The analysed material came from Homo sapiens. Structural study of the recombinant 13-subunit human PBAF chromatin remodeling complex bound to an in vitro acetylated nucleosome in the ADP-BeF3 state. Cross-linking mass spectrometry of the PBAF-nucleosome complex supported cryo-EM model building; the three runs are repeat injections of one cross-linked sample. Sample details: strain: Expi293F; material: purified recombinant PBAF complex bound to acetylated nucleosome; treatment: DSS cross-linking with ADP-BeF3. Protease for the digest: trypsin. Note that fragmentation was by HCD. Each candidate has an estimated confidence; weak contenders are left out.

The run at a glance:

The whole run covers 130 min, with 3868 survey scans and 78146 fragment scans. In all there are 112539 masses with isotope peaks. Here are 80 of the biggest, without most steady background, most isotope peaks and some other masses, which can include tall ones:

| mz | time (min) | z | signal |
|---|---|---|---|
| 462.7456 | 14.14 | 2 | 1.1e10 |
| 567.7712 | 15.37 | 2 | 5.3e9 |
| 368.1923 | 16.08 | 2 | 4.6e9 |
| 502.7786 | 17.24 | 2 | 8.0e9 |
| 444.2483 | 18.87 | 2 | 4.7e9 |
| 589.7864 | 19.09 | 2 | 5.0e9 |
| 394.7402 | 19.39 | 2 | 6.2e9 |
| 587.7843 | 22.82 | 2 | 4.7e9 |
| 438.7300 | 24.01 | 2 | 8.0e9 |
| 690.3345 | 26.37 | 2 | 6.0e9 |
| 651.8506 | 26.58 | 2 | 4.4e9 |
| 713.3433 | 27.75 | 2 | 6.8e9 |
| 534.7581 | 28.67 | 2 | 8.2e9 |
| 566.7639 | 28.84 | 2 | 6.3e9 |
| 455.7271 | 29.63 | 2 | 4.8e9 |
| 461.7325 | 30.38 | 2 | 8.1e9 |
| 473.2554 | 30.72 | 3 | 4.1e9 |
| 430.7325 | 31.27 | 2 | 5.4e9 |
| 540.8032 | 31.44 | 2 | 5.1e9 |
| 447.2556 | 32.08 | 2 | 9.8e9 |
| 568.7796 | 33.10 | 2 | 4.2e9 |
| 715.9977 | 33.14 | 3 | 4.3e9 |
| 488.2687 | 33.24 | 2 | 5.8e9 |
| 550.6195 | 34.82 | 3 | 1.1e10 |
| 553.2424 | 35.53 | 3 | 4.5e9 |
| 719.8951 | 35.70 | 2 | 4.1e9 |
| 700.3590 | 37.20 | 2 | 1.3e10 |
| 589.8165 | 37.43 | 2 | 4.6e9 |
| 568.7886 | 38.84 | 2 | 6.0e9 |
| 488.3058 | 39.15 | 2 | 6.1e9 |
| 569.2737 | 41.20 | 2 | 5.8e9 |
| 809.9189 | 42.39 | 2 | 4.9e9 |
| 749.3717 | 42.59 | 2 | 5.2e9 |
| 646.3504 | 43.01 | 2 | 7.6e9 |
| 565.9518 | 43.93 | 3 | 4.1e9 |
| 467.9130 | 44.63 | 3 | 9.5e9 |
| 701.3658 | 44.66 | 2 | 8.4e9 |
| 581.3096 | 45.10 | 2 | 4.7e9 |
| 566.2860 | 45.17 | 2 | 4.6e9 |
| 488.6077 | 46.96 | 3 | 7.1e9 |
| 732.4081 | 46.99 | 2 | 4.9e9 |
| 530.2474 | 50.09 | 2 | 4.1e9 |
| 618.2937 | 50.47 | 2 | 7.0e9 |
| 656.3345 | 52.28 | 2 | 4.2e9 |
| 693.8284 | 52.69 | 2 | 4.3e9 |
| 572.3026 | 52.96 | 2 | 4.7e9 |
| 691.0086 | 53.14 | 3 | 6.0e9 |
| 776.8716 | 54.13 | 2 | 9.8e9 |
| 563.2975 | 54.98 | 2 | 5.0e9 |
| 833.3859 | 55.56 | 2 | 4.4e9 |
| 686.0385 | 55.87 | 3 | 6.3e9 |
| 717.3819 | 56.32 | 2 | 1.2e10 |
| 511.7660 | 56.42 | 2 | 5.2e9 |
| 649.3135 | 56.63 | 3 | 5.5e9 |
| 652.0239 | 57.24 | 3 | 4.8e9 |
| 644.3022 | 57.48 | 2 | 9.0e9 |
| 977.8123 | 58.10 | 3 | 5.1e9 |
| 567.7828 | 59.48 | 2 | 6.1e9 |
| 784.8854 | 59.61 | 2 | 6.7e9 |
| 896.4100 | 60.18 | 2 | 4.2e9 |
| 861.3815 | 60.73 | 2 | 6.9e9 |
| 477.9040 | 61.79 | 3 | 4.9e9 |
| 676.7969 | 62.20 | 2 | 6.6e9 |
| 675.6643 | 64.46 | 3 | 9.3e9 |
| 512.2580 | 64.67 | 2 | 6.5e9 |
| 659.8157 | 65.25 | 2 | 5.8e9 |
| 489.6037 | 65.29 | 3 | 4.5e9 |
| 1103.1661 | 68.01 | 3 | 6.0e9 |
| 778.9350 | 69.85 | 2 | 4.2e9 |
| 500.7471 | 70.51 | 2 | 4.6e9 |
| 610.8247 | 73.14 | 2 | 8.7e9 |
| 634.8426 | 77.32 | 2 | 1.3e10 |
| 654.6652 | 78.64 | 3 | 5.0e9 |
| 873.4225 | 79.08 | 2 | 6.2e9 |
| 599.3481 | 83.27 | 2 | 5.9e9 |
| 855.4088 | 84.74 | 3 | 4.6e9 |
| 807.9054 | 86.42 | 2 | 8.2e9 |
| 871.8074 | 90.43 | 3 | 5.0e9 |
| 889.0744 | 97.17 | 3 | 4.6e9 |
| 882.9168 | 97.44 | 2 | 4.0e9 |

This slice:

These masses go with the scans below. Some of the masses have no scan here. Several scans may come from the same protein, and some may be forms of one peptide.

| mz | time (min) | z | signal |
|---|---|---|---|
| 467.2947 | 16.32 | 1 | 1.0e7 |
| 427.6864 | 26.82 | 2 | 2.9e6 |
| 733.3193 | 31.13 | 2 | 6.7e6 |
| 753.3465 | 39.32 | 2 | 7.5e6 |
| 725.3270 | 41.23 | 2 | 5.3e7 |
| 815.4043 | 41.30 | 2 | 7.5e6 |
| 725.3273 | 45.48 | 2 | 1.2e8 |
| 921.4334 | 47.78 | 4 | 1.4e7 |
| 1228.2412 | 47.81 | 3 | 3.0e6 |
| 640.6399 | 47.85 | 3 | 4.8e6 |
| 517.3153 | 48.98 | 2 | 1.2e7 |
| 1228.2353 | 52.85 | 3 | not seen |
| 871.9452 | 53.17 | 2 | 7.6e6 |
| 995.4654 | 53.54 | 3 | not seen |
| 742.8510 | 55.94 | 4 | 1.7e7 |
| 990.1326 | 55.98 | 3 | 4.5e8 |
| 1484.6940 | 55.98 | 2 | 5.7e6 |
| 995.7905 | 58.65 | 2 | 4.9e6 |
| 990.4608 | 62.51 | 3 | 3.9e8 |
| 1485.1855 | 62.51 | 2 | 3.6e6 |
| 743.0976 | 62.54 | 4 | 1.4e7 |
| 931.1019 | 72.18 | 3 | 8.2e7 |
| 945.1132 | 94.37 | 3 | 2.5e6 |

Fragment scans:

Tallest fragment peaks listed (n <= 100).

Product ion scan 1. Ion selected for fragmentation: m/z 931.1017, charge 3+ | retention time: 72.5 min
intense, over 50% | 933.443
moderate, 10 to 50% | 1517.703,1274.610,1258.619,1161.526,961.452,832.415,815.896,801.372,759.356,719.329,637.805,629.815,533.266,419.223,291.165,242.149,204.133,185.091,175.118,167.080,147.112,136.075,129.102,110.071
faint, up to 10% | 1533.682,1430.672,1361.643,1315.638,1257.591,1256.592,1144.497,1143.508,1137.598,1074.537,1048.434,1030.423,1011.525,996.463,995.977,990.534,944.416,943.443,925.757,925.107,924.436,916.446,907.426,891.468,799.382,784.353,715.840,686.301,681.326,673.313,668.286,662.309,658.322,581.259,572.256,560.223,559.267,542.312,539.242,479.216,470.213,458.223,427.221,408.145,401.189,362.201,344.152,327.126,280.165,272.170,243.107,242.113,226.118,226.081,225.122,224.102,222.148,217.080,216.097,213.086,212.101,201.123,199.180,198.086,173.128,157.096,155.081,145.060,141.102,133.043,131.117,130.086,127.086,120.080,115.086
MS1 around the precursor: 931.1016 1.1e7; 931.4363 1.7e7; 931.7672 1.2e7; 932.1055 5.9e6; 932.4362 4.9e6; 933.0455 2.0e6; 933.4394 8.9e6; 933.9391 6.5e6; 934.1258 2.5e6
Annotation: y1 at 147.11; y2 at 204.13; y3 at 291.17; y4 at 362.20; y5 at 419.22; y6 at 533.27; y7 at 662.31; y8 at 719.33; y9 at 832.42; y10 at 961.45; y11 at 1074.54; y13 at 1258.62; y13(2+) at 629.82; y14 at 1315.64; y14(2+) at 658.32; y15 at 1430.67; y15(2+) at 715.84; y16 at 1517.70; y16(2+) at 759.36; y17(2+) at 815.90; y20(2+) at 995.98; b2 at 242.15; b4 at 458.22; b5 at 559.27; b6 at 673.31; b7 at 801.37; b9 at 1048.43; b10 at 1161.53; b11 at 1274.61; b12 at 1361.64; b14 at 1533.68; y1-H2O at 129.10; y1-NH3 at 130.09; y10-H2O at 943.44; b2-NH3 at 225.12; b9-H2O at 1030.42; b10-H2O at 1143.51; b10-NH3 at 1144.50; b11-H2O at 1256.59; parent-H2O(3+) at 925.11; int(GP-CO) at 127.09; int(SG) at 145.06; int(GP) at 155.08; int(PS-CO) at 157.10; int(PS-H2O) at 167.08; int(SL-CO) at 173.13; int(PS) at 185.09; int(QS-H2O) at 198.09; int(SL) at 201.12; int(QS) at 216.10; int(SE) at 217.08; int(GPS-H2O) at 224.10; int(GPS) at 242.11; int(NQ) at 243.11; int(PSLE) at 427.22; Imm-C(cam) at 133.04; b11-H2O iso1 at 1257.59
Possible peptides:
* IQSETNQC[Carbamidomethyl]SLISN[Deamidated]GPSLELGENGASGK (99%)

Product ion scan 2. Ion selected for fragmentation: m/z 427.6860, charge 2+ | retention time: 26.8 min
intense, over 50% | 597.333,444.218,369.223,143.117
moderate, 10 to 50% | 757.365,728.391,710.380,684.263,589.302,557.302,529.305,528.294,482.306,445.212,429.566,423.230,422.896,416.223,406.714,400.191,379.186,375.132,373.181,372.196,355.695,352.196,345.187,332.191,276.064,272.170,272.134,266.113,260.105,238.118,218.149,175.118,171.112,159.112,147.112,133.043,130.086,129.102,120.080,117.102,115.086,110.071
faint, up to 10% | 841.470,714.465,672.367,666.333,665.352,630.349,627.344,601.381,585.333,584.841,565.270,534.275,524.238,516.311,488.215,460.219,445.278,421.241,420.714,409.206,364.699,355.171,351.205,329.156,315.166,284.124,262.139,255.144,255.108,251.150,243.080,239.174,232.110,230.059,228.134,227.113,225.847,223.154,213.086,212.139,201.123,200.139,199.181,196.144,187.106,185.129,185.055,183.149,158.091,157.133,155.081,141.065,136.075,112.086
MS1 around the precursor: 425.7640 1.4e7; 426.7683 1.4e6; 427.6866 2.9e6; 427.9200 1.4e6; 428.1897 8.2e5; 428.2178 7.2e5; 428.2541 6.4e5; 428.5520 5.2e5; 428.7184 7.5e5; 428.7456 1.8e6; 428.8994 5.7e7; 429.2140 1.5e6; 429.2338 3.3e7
Annotation: y1 at 147.11; y2 at 262.14; y3 at 409.21; y4 at 524.24; y5 at 684.26; b2 at 171.11; y1-H2O at 129.10; y1-NH3 at 130.09; a2 at 143.12; Imm-F at 120.08; Imm-C(cam) at 133.04
Possible peptides:
* GIC[Carbamidomethyl]DFDK (85%)

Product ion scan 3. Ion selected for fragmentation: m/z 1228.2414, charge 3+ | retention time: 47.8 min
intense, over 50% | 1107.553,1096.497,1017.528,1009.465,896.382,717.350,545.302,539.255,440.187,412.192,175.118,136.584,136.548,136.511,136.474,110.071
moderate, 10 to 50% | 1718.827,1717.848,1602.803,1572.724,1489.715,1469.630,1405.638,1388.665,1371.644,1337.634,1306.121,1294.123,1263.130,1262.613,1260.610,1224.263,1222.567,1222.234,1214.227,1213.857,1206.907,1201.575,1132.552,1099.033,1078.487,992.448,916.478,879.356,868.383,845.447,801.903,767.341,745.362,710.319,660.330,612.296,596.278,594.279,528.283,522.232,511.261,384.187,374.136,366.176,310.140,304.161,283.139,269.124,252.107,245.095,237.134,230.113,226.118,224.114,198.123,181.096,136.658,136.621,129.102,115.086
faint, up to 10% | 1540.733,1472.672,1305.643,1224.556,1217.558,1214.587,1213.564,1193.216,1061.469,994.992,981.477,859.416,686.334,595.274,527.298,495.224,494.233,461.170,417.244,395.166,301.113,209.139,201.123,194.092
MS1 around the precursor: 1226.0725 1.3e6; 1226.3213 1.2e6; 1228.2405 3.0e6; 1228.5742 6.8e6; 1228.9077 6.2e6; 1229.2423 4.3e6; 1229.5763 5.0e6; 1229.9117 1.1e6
Annotation: y1 at 175.12; y2 at 304.16; y3 at 417.24; y4 at 545.30; y5 at 660.33; y6 at 717.35; y7 at 845.45; y8 at 916.48; y9 at 1017.53; y10 at 1132.55; y11 at 1260.61; y12 at 1388.67; y13 at 1489.72; y13(2+) at 745.36; y14 at 1602.80; y14(2+) at 801.90; y15(2+) at 859.42; y18(2+) at 994.99; y20(2+) at 1107.55; y23(2+) at 1294.12; y24(2+) at 1337.63; y29(2+) at 1572.72; b4 at 440.19; b5 at 539.26; b6 at 596.28; b7 at 710.32; b8 at 767.34; b9 at 896.38; b10 at 1009.47; b11 at 1096.50; b14 at 1469.63; y4-H2O at 527.30; y12-NH3 at 1371.64; y12-NH3(2+) at 686.33; y20-NH3(2+) at 1099.03; y29-CH4SO(2+) at 1540.73; b5-NH3 at 522.23; b9-NH3 at 879.36; b10-NH3 at 992.45; b11-H2O at 1078.49; a4 at 412.19; a5 at 511.26; a9 at 868.38; a10 at 981.48; parent-CH4SO(3+) at 1206.91; parent-H2O(3+) at 1222.23; parent-NH3(3+) at 1222.57; int(PQ-CO) at 198.12; int(IS) at 201.12; int(HV-CO) at 209.14; int(NH-CO) at 224.11; int(PQ) at 226.12; int(TQ) at 230.11; int(HV) at 237.13; int(PM[Oxidation]) at 245.10; int(NH) at 252.11; int(PQG) at 283.14; int(NGE) at 301.11; int(PM[Oxidation]E) at 374.14; int(PQGT) at 384.19; int(SPM[Oxidation]E) at 461.17; int(PQGTLD) at 612.30; Imm-H at 110.07
Possible peptides:
* TSNHVGNGEISPM[Oxidation]EPQGTLDITQQDTAKGDQLER (99%)

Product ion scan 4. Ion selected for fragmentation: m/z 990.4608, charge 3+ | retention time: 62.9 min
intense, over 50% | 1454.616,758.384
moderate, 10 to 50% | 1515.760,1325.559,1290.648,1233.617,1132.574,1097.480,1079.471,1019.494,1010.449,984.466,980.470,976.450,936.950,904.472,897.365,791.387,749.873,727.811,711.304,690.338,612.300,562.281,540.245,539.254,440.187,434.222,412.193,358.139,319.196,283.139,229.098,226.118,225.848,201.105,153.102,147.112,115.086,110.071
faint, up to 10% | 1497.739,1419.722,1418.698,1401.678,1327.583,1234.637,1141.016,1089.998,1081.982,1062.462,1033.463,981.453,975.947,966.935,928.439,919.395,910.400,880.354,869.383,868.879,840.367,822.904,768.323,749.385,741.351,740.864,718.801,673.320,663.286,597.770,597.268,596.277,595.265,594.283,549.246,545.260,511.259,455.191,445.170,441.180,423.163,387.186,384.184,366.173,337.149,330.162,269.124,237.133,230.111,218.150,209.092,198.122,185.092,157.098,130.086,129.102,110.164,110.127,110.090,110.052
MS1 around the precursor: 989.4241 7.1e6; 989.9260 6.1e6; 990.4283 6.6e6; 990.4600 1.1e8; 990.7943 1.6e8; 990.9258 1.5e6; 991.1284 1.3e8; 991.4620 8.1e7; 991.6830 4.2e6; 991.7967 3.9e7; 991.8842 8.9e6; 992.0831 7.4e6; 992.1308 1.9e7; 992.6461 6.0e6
Against scan 3, this peptide measures about 713.34 Da lighter. The peaks in common include that scan's b4, b5 and b6.
Annotation: y1 at 147.11; y2 at 218.15; y3 at 319.20; y4 at 434.22; y5 at 562.28; y6 at 690.34; y7 at 791.39; y8 at 904.47; y9 at 1019.49; y10 at 1132.57; y11 at 1233.62; y12 at 1290.65; y13 at 1418.70; y14 at 1515.76; y14(2+) at 758.38; y15(2+) at 822.90; y17(2+) at 936.95; y18(2+) at 980.47; b4 at 440.19; b5 at 539.25; b6 at 596.28; b7 at 711.30; b8 at 768.32; b9 at 897.37; b10 at 1010.45; b11 at 1097.48; b11(2+) at 549.25; b12(2+) at 597.77; b13(2+) at 663.29; b14 at 1454.62; b14(2+) at 727.81; b16(2+) at 840.37; b17(2+) at 868.88; b18(2+) at 919.40; b19(2+) at 975.95; b20(2+) at 1033.46; b21(2+) at 1090.00; y1-H2O at 129.10; y1-NH3 at 130.09; y5-NH3 at 545.26; y13-NH3 at 1401.68; y14-H2O at 1497.74; y14-NH3(2+) at 749.87; y17-NH3(2+) at 928.44; b4-NH3 at 423.16; b11-H2O at 1079.47; b14-H2O(2+) at 718.80; b18-H2O(2+) at 910.40; b19-H2O(2+) at 966.94; a4 at 412.19; a5 at 511.26; parent-H2O(3+) at 984.47; int(VG) at 157.10; int(SP) at 185.09; int(PQ-CO) at 198.12; int(PM-CO) at 201.11; int(PQ) at 226.12; int(PM) at 229.10; int(TQ) at 230.11; int(HV) at 237.13; int(PQG) at 283.14; int(EIS) at 330.16; int(PME) at 358.14; int(PQGT) at 384.18; int(GEIS) at 387.19; int(SPME) at 445.17; int(PMEP) at 455.19; int(PQGTLD) at 612.30; Imm-H at 110.07; b17(2+) iso1 at 869.38; b19(2+) iso1 at 976.45
Possible peptides:
* TSNHVGN[Deamidated]GEISPMEPQGTLDITQQDTAK (98%)

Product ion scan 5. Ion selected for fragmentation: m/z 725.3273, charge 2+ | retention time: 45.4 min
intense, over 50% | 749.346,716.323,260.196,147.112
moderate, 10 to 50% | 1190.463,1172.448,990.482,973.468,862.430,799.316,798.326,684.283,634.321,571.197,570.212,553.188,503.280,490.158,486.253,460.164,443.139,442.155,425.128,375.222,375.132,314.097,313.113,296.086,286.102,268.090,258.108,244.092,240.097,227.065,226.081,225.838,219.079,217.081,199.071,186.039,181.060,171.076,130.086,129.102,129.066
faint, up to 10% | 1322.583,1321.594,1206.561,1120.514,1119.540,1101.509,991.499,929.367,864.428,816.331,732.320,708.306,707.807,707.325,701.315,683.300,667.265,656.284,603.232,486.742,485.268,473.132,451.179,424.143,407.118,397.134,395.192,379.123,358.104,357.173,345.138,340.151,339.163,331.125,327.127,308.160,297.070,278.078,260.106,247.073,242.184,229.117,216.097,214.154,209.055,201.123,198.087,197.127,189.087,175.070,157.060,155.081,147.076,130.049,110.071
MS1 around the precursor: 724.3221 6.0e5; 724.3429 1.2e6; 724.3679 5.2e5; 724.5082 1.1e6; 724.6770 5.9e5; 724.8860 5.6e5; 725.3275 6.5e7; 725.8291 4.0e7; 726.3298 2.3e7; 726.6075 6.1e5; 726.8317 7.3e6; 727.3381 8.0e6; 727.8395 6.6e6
Annotation: y1 at 147.11; y2 at 260.20; y3 at 375.22; y4 at 503.28; y5 at 634.32; y6 at 749.35; y7 at 862.43; y8 at 990.48; y9 at 1119.54; y10 at 1206.56; y11 at 1321.59; b2 at 244.09; b3 at 331.13; b4 at 460.16; b6 at 701.32; b7 at 816.33; b10 at 1190.46; y1-H2O at 129.10; y1-NH3 at 130.09; y2-H2O at 242.18; y4-H2O at 485.27; y4-NH3 at 486.25; y6-NH3 at 732.32; y8-NH3 at 973.47; y8-H2O(2+) at 486.74; y9-H2O at 1101.51; b2-H2O at 226.08; b2-NH3 at 227.07; b3-H2O at 313.11; b3-NH3 at 314.10; b4-H2O at 442.16; b4-NH3 at 443.14; b5-H2O at 570.21; b5-NH3 at 571.20; b6-H2O at 683.30; b6-NH3 at 684.28; b7-H2O at 798.33; b7-NH3 at 799.32; b8-H2O at 929.37; b10-H2O at 1172.45; a2 at 216.10; parent-H2O(2+) at 716.32; int(SE-CO) at 189.09; int(SE-H2O) at 199.07; int(ID-CO) at 201.12; int(SE) at 217.08; int(DM-CO) at 219.08; int(ID) at 229.12; int(EQ-H2O) at 240.10; int(DM) at 247.07; int(EQ) at 258.11; int(MQ) at 260.11; int(SEQ-H2O) at 327.13; int(SEQ) at 345.14; int(DMQ) at 375.13; int(DMQD) at 490.16
Possible peptides:
* QN[Deamidated]SEQIDMQDIK (99%)

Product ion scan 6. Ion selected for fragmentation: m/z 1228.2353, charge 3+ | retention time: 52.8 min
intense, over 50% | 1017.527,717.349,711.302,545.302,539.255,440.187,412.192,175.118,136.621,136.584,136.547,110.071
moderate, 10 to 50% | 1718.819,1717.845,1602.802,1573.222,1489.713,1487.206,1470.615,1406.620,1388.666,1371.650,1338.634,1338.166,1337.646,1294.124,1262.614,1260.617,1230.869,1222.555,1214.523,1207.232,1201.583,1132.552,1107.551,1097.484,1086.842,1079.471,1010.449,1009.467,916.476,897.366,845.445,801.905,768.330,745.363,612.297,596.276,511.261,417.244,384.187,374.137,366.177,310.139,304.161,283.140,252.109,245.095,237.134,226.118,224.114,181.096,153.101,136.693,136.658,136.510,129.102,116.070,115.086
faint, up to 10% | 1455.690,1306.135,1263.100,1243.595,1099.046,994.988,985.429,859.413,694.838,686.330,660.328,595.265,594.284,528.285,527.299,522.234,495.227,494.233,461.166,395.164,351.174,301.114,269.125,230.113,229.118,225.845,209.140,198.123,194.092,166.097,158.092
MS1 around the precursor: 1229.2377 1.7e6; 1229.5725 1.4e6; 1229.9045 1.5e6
The same precursor as scan 3, but 5 min later. Recurring here: scan 3's y13, y13(2+), y14, y14(2+), y15(2+), y18(2+), y20(2+) and y23(2+).
Annotation: y1 at 175.12; y2 at 304.16; y3 at 417.24; y4 at 545.30; y5 at 660.33; y6 at 717.35; y7 at 845.45; y8 at 916.48; y9 at 1017.53; y10 at 1132.55; y11 at 1260.62; y12 at 1388.67; y12(2+) at 694.84; y13 at 1489.71; y13(2+) at 745.36; y14 at 1602.80; y14(2+) at 801.91; y15(2+) at 859.41; y18(2+) at 994.99; y20(2+) at 1107.55; y23(2+) at 1294.12; y27(2+) at 1487.21; b4 at 440.19; b5 at 539.26; b6 at 596.28; b10 at 1009.47; y1-NH3 at 158.09; y11-NH3 at 1243.60; y12-NH3 at 1371.65; y12-NH3(2+) at 686.33; b5-NH3 at 522.23; b11-NH3 at 1079.47; a4 at 412.19; a5 at 511.26; parent-NH3(3+) at 1222.56; int(PQ-CO) at 198.12; int(HV-CO) at 209.14; int(NH-CO) at 224.11; int(PQ) at 226.12; int(LD) at 229.12; int(TQ) at 230.11; int(HV) at 237.13; int(PM[Oxidation]) at 245.10; int(NH) at 252.11; int(PQG) at 283.14; int(NGE) at 301.11; int(NHV) at 351.17; int(PM[Oxidation]E) at 374.14; int(PQGT) at 384.19; int(SPM[Oxidation]E) at 461.17; int(PQGTLD) at 612.30; Imm-H at 110.07
Possible peptides:
* TSNHVGNGEISPM[Oxidation]EPQGTLDITQQDTAKGDQLER (99%)

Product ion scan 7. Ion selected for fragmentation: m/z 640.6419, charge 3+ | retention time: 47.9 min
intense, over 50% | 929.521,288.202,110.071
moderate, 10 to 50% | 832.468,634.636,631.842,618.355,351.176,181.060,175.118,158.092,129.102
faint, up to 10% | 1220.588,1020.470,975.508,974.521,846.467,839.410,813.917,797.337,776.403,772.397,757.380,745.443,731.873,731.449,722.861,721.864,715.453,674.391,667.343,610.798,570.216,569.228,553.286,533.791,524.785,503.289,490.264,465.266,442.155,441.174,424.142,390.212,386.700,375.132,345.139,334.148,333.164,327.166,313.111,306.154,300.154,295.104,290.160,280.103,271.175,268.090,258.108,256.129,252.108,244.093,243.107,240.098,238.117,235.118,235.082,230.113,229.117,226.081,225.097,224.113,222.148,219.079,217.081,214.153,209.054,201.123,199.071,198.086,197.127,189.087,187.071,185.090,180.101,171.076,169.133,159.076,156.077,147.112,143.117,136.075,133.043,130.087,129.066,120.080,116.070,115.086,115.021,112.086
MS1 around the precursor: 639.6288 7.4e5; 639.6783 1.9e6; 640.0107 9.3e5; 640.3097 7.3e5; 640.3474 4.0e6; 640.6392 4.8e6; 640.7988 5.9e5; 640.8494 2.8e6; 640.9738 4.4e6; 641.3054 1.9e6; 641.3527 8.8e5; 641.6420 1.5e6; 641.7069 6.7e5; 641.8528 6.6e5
Annotation: y1 at 175.12; y2 at 288.20; y4 at 490.26; y5 at 618.36; y7 at 846.47; y8 at 974.52; y9(2+) at 553.29; y10 at 1220.59; y10(2+) at 610.80; y11(2+) at 667.34; y14(2+) at 839.41; b2 at 243.11; y1-NH3 at 158.09; y2-NH3 at 271.18; y12-NH3(2+) at 722.86; b2-H2O at 225.10; b2-NH3 at 226.08; b3-NH3 at 313.11; b4-H2O at 441.17; b4-NH3 at 442.16; b5-H2O at 569.23; b5-NH3 at 570.22; b7-H2O at 797.34; parent-H2O(3+) at 634.64; int(SEQ) at 345.14; int(DMQ) at 375.13; Imm-R-NH3 at 112.09
Possible peptides:
* QNSEQIDMQDIKSDLR (99%)

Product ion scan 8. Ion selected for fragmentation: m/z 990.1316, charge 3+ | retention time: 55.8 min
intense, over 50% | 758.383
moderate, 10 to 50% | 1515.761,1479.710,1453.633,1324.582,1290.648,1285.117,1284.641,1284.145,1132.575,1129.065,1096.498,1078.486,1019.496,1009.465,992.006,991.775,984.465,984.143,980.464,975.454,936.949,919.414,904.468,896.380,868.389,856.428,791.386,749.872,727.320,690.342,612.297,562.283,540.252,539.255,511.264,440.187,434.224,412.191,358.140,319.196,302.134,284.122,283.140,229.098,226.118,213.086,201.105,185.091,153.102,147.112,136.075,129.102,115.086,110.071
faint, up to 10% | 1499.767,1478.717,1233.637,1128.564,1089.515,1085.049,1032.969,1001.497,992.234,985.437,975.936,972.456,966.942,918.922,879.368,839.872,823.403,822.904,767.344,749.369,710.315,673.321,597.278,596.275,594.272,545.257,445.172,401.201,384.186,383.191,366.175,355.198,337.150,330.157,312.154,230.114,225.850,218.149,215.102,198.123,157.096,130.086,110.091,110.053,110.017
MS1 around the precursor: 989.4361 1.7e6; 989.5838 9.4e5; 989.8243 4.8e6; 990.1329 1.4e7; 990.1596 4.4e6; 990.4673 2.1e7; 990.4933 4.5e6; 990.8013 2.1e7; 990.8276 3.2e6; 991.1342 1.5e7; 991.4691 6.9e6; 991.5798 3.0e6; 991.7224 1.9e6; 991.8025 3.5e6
Against scan 4, this peptide measures about 0.99 Da lighter. Recurring here: that scan's y10, y11, y12, y14, y14(2+), y15(2+), y17(2+) and y18(2+). Shifted by that mass: scan 4's b7 to 710.32, b8 to 767.34, b9 to 896.38, b10 to 1009.47, b11 to 1096.50.
Annotation: y1 at 147.11; y2 at 218.15; y3 at 319.20; y4 at 434.22; y5 at 562.28; y6 at 690.34; y7 at 791.39; y8 at 904.47; y9 at 1019.50; y10 at 1132.58; y11 at 1233.64; y12 at 1290.65; y14 at 1515.76; y14(2+) at 758.38; y15(2+) at 822.90; y17(2+) at 936.95; y18(2+) at 980.46; b4 at 440.19; b5 at 539.26; b6 at 596.28; b7 at 710.32; b8 at 767.34; b9 at 896.38; b10 at 1009.47; b11 at 1096.50; b12(2+) at 597.28; b13 at 1324.58; b14 at 1453.63; b14(2+) at 727.32; b16(2+) at 839.87; b17(2+) at 868.39; b18(2+) at 918.92; b19(2+) at 975.45; b20(2+) at 1032.97; b21(2+) at 1089.52; y1-H2O at 129.10; y1-NH3 at 130.09; y5-NH3 at 545.26; y6-NH3 at 673.32; y9-H2O at 1001.50; y14-H2O(2+) at 749.37; y14-NH3(2+) at 749.87; b9-NH3 at 879.37; b11-H2O at 1078.49; b19-NH3(2+) at 966.94; a4 at 412.19; a5 at 511.26; parent-H2O(3+) at 984.14; parent-NH3(3+) at 984.47; int(VG) at 157.10; int(SP) at 185.09; int(PQ-CO) at 198.12; int(PM-CO) at 201.11; int(PQ) at 226.12; int(PM) at 229.10; int(TQ) at 230.11; int(PQG) at 283.14; int(PME) at 358.14; int(PQGT) at 384.19; int(SPME) at 445.17; int(PQGTLD) at 612.30; Imm-H at 110.07; y15(2+) iso1 at 823.40
Possible peptides:
* TSNHVGNGEISPMEPQGTLDITQQDTAK (99%)

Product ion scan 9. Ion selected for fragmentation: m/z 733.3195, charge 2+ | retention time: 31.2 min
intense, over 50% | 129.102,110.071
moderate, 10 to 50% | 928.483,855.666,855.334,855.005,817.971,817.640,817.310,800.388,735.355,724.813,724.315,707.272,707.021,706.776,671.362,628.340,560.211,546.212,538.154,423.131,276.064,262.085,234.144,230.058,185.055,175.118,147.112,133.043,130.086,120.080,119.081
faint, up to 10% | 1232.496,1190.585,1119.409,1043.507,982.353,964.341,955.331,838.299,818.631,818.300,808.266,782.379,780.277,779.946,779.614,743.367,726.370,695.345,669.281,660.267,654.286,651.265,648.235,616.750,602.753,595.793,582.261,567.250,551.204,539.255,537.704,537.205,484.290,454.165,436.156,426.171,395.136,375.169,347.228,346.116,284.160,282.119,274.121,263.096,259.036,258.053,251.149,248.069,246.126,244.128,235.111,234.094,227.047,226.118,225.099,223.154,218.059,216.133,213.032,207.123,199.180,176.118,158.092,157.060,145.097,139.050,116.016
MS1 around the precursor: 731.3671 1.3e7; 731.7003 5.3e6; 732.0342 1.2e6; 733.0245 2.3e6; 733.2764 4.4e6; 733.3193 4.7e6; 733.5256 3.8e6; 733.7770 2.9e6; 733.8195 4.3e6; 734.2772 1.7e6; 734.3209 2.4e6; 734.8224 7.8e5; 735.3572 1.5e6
Annotation: y1 at 147.11; y2 at 234.14; y3 at 347.23; y4 at 484.29; y6 at 628.34; y7 at 743.37; y8 at 800.39; y9 at 928.48; y10 at 1043.51; y11 at 1190.59; y11(2+) at 595.79; b2 at 276.06; b3 at 423.13; b4 at 538.15; b7 at 838.30; b9 at 982.35; b10 at 1119.41; b10(2+) at 560.21; b11 at 1232.50; b11(2+) at 616.75; b12(2+) at 660.27; y1-H2O at 129.10; y1-NH3 at 130.09; y2-H2O at 216.13; y8-H2O at 782.38; b2-H2O at 258.05; b9-H2O at 964.34; b10-H2O(2+) at 551.20; b12-H2O(2+) at 651.27; a1 at 133.04; a2 at 248.07; a3 at 395.14; parent-H2O(2+) at 724.32; parent-NH3(2+) at 724.81; int(HL-CO) at 223.15; int(SH) at 225.10; int(DK) at 244.13; int(HL) at 251.15; int(GSH) at 282.12; Imm-H at 110.07; Imm-F at 120.08
Possible peptides:
* C[Carbamidomethyl]DFDKGDGSHLSK (99%)

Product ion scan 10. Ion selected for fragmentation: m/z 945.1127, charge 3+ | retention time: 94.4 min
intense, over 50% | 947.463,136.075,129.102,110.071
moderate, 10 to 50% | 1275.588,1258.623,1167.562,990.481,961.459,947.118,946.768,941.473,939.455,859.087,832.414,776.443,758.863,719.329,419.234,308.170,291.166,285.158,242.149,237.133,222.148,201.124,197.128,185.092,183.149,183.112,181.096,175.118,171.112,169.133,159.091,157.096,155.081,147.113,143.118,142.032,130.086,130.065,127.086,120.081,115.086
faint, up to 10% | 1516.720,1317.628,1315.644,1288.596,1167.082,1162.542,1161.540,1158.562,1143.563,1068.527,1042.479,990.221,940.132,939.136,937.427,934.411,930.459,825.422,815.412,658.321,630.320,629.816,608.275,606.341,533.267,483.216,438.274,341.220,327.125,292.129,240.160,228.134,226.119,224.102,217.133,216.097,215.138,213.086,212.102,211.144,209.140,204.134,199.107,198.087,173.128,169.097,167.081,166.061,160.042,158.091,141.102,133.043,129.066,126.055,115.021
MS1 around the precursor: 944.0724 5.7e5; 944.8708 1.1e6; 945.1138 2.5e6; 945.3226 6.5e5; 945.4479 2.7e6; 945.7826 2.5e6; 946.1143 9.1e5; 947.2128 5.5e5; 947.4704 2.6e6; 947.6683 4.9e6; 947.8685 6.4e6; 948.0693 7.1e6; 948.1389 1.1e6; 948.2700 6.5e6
Against scan 1, this peptide measures about 42.03 Da heavier. Recurring here: scan 1's y6, y8, y9, y10, y13, y13(2+), y14 and y14(2+).
Annotation: y1 at 147.11; y2 at 204.13; y3 at 291.17; y6 at 533.27; y8 at 719.33; y9 at 832.41; y10 at 961.46; y13 at 1258.62; y13(2+) at 629.82; y14 at 1315.64; y14(2+) at 658.32; y16 at 1516.72; y16(2+) at 758.86; y17(2+) at 815.41; b1 at 157.10; b2 at 285.16; y1-NH3 at 130.09; y12-H2O at 1143.56; b4-H2O at 483.22; a1 at 129.10; int(GAS-H2O) at 198.09; int(GAS) at 216.10; Imm-C(cam) at 133.04; y13(2+) iso1 at 630.32
Possible peptides:
* [Carbamyl]-IQSETNQC[Carbamidomethyl]SLISNGPSLELGENGASGK (85%)

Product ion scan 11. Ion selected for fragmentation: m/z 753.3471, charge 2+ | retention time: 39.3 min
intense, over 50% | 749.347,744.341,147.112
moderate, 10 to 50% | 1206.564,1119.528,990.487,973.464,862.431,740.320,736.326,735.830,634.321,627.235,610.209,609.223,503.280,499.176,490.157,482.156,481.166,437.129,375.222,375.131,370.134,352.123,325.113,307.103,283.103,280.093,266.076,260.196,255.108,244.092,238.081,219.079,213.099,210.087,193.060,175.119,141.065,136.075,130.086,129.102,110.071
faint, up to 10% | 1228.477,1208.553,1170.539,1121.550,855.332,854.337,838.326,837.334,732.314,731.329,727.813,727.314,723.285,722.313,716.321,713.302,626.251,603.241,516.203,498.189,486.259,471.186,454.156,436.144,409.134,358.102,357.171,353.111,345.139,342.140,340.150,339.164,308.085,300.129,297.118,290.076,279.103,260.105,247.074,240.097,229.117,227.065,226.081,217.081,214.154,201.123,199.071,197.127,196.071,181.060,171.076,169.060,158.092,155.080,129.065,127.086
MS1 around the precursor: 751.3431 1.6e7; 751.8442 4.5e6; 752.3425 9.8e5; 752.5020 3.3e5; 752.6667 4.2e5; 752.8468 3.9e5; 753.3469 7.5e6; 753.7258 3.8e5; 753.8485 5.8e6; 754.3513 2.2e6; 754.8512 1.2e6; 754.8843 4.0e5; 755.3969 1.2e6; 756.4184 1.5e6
Annotation: y1 at 147.11; y2 at 260.20; y3 at 375.22; y4 at 503.28; y5 at 634.32; y6 at 749.35; y7 at 862.43; y8 at 990.49; y9 at 1119.53; y10 at 1206.56; b2 at 300.13; b4 at 516.20; y1-H2O at 129.10; y1-NH3 at 130.09; y4-NH3 at 486.26; y6-H2O at 731.33; y6-NH3 at 732.31; y8-NH3 at 973.46; b2-NH3 at 283.10; b3-NH3 at 370.13; b4-H2O at 498.19; b4-NH3 at 499.18; b5-H2O at 626.25; b5-NH3 at 627.24; b6-NH3 at 740.32; b10-H2O at 1228.48; a1 at 158.09; parent-H2O(2+) at 744.34; int(SE-H2O) at 199.07; int(ID-CO) at 201.12; int(SE) at 217.08; int(DM-CO) at 219.08; int(ID) at 229.12; int(QD) at 244.09; int(DM) at 247.07; int(MQ) at 260.11; int(SEQ) at 345.14; int(DMQ) at 375.13; int(DMQD) at 490.16
Possible peptides:
* [Carbamidomethyl]-QNSEQIDMQDIK (25%)

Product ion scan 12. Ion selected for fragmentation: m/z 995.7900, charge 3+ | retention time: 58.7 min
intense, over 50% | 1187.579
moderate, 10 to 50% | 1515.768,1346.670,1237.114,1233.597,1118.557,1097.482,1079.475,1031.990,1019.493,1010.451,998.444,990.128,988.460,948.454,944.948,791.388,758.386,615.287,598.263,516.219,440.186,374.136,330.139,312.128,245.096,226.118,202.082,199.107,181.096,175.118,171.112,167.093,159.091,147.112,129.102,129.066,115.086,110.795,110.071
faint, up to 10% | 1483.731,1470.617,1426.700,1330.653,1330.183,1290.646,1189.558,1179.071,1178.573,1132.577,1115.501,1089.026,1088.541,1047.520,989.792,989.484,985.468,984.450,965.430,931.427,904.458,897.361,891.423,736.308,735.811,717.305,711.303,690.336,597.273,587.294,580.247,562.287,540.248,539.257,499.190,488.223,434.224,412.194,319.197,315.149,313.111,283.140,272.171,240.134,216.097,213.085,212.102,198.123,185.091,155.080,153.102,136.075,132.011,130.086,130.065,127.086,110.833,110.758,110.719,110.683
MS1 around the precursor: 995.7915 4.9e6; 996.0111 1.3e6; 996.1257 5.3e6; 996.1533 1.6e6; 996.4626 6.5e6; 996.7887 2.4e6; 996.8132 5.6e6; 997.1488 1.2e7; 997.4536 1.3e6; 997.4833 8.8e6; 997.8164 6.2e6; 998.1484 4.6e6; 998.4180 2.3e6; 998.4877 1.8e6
Against scan 4, this peptide measures about 15.99 Da heavier. Shared peaks include scan 4's y6, y7, y8, y9, y10, y12, y14 and y14(2+). Moved by the same mass, divided by the ion's charge: that scan's b14 to 1470.62, b14(2+) to 735.81, y17(2+) to 944.95, y18(2+) to 988.46.
Annotation: y1 at 147.11; y3 at 319.20; y4 at 434.22; y5 at 562.29; y6 at 690.34; y7 at 791.39; y8 at 904.46; y9 at 1019.49; y10 at 1132.58; y12 at 1290.65; y14 at 1515.77; y14(2+) at 758.39; y17(2+) at 944.95; y18(2+) at 988.46; b4 at 440.19; b5 at 539.26; b7 at 711.30; b9 at 897.36; b10 at 1010.45; b11 at 1097.48; b14 at 1470.62; b14(2+) at 735.81; y1-H2O at 129.10; y1-NH3 at 130.09; b11-H2O at 1079.48; b11-H2O(2+) at 540.25; a4 at 412.19; parent-H2O(3+) at 989.79; parent-NH3(3+) at 990.13; int(PQG) at 283.14; int(PM[Oxidation]E) at 374.14; Imm-H at 110.07; b14(2+) iso1 at 736.31
Possible peptides:
* TSNHVGN[Deamidated]GEISPM[Oxidation]EPQGTLDITQQDTAK (98%)

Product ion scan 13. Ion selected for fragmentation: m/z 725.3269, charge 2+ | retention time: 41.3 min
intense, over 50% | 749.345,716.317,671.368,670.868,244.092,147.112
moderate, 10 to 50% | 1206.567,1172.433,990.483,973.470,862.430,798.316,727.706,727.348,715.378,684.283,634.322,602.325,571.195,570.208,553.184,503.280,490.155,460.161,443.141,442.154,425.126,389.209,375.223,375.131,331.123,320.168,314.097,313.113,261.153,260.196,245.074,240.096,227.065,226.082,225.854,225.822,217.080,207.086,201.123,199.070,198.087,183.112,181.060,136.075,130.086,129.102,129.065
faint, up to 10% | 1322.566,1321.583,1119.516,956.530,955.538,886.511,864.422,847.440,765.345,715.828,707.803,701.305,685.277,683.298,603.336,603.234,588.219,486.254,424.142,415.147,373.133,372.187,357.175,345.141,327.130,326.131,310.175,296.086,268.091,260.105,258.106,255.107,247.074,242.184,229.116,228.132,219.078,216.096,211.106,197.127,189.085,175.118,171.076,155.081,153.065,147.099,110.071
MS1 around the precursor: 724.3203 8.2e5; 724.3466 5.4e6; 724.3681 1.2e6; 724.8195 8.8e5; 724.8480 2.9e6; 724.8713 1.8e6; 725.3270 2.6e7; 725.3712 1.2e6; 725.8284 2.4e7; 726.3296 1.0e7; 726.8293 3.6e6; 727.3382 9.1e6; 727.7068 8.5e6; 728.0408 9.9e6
Same precursor as scan 5, but 4 min earlier. The peaks in common include that scan's y4, y5, y6, y7, y8, y9, y10 and y11.
Annotation: y1 at 147.11; y2 at 260.20; y3 at 375.22; y4 at 503.28; y5 at 634.32; y6 at 749.35; y7 at 862.43; y8 at 990.48; y9 at 1119.52; y10 at 1206.57; y11 at 1321.58; b2 at 244.09; b3 at 331.12; b4 at 460.16; b5 at 588.22; b6 at 701.31; y1-H2O at 129.10; y1-NH3 at 130.09; y2-H2O at 242.18; y4-NH3 at 486.25; y8-NH3 at 973.47; b2-H2O at 226.08; b2-NH3 at 227.07; b3-H2O at 313.11; b3-NH3 at 314.10; b4-H2O at 442.15; b4-NH3 at 443.14; b5-H2O at 570.21; b5-NH3 at 571.20; b6-H2O at 683.30; b6-NH3 at 684.28; b7-H2O at 798.32; b10-H2O at 1172.43; a2 at 216.10; parent-H2O(2+) at 716.32; int(SE-CO) at 189.09; int(SE-H2O) at 199.07; int(ID-CO) at 201.12; int(SE) at 217.08; int(DM-CO) at 219.08; int(ID) at 229.12; int(EQ-H2O) at 240.10; int(DM) at 247.07; int(EQ) at 258.11; int(MQ) at 260.11; int(SEQ-H2O) at 327.13; int(SEQ) at 345.14; int(QID) at 357.18; int(DMQ) at 375.13; int(DMQD) at 490.16
Possible peptides:
* QN[Deamidated]SEQIDMQDIK (99%)

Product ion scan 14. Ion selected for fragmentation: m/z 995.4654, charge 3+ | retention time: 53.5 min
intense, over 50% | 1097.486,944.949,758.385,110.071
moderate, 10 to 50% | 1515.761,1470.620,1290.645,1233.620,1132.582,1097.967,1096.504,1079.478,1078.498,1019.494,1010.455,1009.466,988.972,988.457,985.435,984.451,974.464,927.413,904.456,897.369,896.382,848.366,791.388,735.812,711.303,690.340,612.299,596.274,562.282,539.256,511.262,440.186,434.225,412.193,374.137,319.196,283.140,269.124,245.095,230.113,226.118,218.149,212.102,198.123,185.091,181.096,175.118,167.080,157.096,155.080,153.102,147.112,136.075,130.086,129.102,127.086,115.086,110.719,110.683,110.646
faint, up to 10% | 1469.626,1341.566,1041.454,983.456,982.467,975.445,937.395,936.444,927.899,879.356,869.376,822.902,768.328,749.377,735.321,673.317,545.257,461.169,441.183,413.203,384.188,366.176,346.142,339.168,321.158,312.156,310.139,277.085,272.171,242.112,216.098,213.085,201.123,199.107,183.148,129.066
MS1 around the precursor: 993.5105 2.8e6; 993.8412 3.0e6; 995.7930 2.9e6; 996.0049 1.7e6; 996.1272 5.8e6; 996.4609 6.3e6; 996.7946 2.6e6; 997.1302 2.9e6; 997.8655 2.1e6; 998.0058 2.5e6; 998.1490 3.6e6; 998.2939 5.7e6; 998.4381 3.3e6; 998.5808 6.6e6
Relative to scan 12, the neutral mass is about 0.97 Da lighter. Shared peaks include that scan's y7, y9, y10, y12, y14, y14(2+), y17(2+) and y18(2+). Shifted by that mass, divided by the ion's charge: scan 12's b9 to 896.38, b10 to 1009.47, b11 to 1096.50, b14 to 1469.63, b14(2+) to 735.32.
Annotation: y1 at 147.11; y2 at 218.15; y3 at 319.20; y4 at 434.23; y5 at 562.28; y6 at 690.34; y7 at 791.39; y9 at 1019.49; y10 at 1132.58; y11 at 1233.62; y12 at 1290.65; y14 at 1515.76; y14(2+) at 758.39; y15(2+) at 822.90; y17(2+) at 944.95; y18(2+) at 988.46; b4 at 440.19; b5 at 539.26; b6 at 596.27; b9 at 896.38; b10 at 1009.47; b11 at 1096.50; b14 at 1469.63; b14(2+) at 735.32; b19(2+) at 983.46; y1-H2O at 129.10; y1-NH3 at 130.09; y2-NH3 at 201.12; y5-NH3 at 545.26; y6-NH3 at 673.32; y14-H2O(2+) at 749.38; y17-NH3(2+) at 936.44; b9-NH3 at 879.36; b11-H2O at 1078.50; b11-NH3 at 1079.48; a4 at 412.19; a5 at 511.26; int(VG) at 157.10; int(SP-H2O) at 167.08; int(SP) at 185.09; int(PQ-CO) at 198.12; int(TQ-H2O) at 212.10; int(PQ) at 226.12; int(TQ) at 230.11; int(PM[Oxidation]) at 245.10; int(M[Oxidation]E) at 277.09; int(PQG) at 283.14; int(PM[Oxidation]E) at 374.14; int(PQGT) at 384.19; int(SPM[Oxidation]E) at 461.17; int(PQGTLD) at 612.30; Imm-H at 110.07
Possible peptides:
* TSNHVGNGEISPM[Oxidation]EPQGTLDITQQDTAK (99%)

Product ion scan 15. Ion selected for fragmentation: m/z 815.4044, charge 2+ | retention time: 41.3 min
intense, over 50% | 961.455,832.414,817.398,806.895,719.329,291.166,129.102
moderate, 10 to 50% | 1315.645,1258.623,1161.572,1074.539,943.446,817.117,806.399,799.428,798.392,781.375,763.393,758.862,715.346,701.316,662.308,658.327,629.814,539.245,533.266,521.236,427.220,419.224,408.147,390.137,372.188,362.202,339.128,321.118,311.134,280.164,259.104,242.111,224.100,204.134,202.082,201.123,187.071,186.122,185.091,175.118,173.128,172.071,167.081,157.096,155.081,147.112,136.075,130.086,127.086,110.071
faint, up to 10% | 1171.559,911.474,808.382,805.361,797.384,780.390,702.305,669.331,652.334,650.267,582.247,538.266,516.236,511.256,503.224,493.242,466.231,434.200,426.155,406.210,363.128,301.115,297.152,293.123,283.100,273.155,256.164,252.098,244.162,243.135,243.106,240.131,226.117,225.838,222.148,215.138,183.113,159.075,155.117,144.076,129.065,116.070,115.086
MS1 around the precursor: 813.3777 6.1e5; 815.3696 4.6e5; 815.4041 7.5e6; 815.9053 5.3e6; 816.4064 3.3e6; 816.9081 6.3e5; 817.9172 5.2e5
Against scan 1, this peptide measures about 1161.49 Da lighter. Recurring here: scan 1's y8, y9, y10, y11, y13, y13(2+), y14 and y14(2+). Shifted by that mass: that scan's b14 to 372.19 (b4 here).
Annotation: y1 at 147.11; y2 at 204.13; y3 at 291.17; y4 at 362.20; y5 at 419.22; y6 at 533.27; y7 at 662.31; y8 at 719.33; y9 at 832.41; y10 at 961.46; y11 at 1074.54; y12 at 1161.57; y13 at 1258.62; y13(2+) at 629.81; y14 at 1315.65; y14(2+) at 658.33; y15(2+) at 715.35; y16(2+) at 758.86; b2 at 201.12; b4 at 372.19; b8 at 798.39; b9 at 911.47; y1-H2O at 129.10; y1-NH3 at 130.09; y2-H2O at 186.12; y3-H2O at 273.16; y6-NH3 at 516.24; y8-H2O at 701.32; y8-NH3 at 702.31; y10-H2O at 943.45; b2-H2O at 183.11; b3-H2O at 297.15; b6-H2O at 538.27; b6-NH3 at 539.25; b7-NH3 at 652.33; b8-H2O at 780.39; b8-NH3 at 781.38; a2 at 173.13; parent-H2O(2+) at 806.40; parent-NH3(2+) at 806.90; int(GP-CO) at 127.09; int(GA) at 129.07; int(NG-CO) at 144.08; int(GP) at 155.08; int(PS-CO) at 157.10; int(AS) at 159.08; int(PS-H2O) at 167.08; int(NG) at 172.07; int(PS) at 185.09; int(GE) at 187.07; int(SN) at 202.08; int(LE-CO) at 215.14; int(GPS-H2O) at 224.10; int(GPS) at 242.11; int(NGA) at 243.11; int(LE) at 243.14; int(SNG) at 259.10; int(GEN) at 301.12; int(PSLE) at 427.22
Possible peptides:
* ISNGPSLELGENGASGK (99%)

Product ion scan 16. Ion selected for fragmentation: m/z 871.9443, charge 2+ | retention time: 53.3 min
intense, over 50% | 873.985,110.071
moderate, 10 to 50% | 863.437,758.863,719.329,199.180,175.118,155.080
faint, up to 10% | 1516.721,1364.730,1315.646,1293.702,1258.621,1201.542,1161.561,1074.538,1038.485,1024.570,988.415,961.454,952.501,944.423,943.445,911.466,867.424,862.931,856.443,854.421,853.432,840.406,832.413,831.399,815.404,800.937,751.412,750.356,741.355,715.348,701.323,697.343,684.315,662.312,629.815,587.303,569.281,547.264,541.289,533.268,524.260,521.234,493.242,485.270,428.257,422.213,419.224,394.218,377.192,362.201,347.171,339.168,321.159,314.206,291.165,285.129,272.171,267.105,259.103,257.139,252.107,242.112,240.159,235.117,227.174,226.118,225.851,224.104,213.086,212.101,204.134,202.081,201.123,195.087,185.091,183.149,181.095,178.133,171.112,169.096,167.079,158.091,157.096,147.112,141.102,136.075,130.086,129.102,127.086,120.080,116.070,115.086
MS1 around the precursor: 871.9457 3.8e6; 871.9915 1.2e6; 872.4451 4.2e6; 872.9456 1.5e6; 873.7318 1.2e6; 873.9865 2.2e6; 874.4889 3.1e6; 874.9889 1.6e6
Against scan 15, this peptide measures about 113.08 Da heavier. Recurring here: that scan's y10, y11, y12, y13, y13(2+), y14, y15(2+) and y16(2+). Shifted by that mass: scan 15's b2 to 314.21 (b3 here), b4 to 485.27 (b5 here), b9 to 1024.57 (b10 here).
Annotation: y1 at 147.11; y2 at 204.13; y3 at 291.17; y4 at 362.20; y5 at 419.22; y6 at 533.27; y7 at 662.31; y8 at 719.33; y9 at 832.41; y10 at 961.45; y11 at 1074.54; y12 at 1161.56; y13 at 1258.62; y13(2+) at 629.82; y14 at 1315.65; y15(2+) at 715.35; y16 at 1516.72; y16(2+) at 758.86; y17(2+) at 815.40; b2 at 227.17; b3 at 314.21; b5 at 485.27; b10 at 1024.57; y1-H2O at 129.10; y1-NH3 at 130.09; y8-H2O at 701.32; y10-H2O at 943.45; y10-NH3 at 944.42; y16-NH3(2+) at 750.36; a2 at 199.18; parent-NH3(2+) at 863.44; int(GPS-H2O) at 224.10; int(GPS) at 242.11; int(SNG) at 259.10
Possible peptides:
* LISNGPSLELGENGASGK (99%)

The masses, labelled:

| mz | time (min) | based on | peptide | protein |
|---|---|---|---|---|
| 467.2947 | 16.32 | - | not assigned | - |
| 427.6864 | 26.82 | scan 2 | GIC[Carbamidomethyl]DFDK | ARID2 |
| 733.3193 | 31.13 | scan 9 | C[Carbamidomethyl]DFDKGDGSHLSK | ARID2 |
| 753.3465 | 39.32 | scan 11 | [Carbamidomethyl]-QNSEQIDMQDIK (only a guess) | ARID2, if the peptide is right |
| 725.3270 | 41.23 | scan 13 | QN[Deamidated]SEQIDMQDIK | ARID2 |
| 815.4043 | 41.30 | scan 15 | ISNGPSLELGENGASGK | ARID2 |
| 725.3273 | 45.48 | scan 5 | QN[Deamidated]SEQIDMQDIK | ARID2 |
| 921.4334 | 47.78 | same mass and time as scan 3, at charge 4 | TSNHVGNGEISPM[Oxidation]EPQGTLDITQQDTAKGDQLER | ARID2 |
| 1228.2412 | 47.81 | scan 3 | TSNHVGNGEISPM[Oxidation]EPQGTLDITQQDTAKGDQLER | ARID2 |
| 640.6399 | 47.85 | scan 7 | QNSEQIDMQDIKSDLR | ARID2 |
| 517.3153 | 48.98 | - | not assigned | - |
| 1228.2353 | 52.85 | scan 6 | TSNHVGNGEISPM[Oxidation]EPQGTLDITQQDTAKGDQLER | ARID2 |
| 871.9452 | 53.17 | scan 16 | LISNGPSLELGENGASGK | ARID2 |
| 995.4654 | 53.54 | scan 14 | TSNHVGNGEISPM[Oxidation]EPQGTLDITQQDTAK | ARID2 |
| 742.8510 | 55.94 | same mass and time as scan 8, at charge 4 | TSNHVGNGEISPMEPQGTLDITQQDTAK | ARID2 |
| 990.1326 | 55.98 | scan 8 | TSNHVGNGEISPMEPQGTLDITQQDTAK | ARID2 |
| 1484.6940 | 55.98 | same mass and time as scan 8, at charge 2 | TSNHVGNGEISPMEPQGTLDITQQDTAK | ARID2 |
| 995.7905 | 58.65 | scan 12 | TSNHVGN[Deamidated]GEISPM[Oxidation]EPQGTLDITQQDTAK | ARID2 |
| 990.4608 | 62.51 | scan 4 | TSNHVGN[Deamidated]GEISPMEPQGTLDITQQDTAK | ARID2 |
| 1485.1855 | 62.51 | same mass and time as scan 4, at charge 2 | TSNHVGN[Deamidated]GEISPMEPQGTLDITQQDTAK | ARID2 |
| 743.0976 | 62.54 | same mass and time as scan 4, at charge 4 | TSNHVGN[Deamidated]GEISPMEPQGTLDITQQDTAK | ARID2 |
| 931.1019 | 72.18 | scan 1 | IQSETNQC[Carbamidomethyl]SLISN[Deamidated]GPSLELGENGASGK | ARID2 |
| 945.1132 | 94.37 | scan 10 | [Carbamyl]-IQSETNQC[Carbamidomethyl]SLISNGPSLELGENGASGK | ARID2 |

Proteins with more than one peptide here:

- Scans 1, 2, 3, 4, 5, 6, 7, 8, 9, 10, 12, 13, 14, 15 and 16: 9 peptides of AT-rich interactive domain-containing protein 2 (ARID2, Q68CP9). These scans cover residues 1312-1354, 1360-1374 and 1381-1414 of its 1835 residues. Scan 11 may belong here too.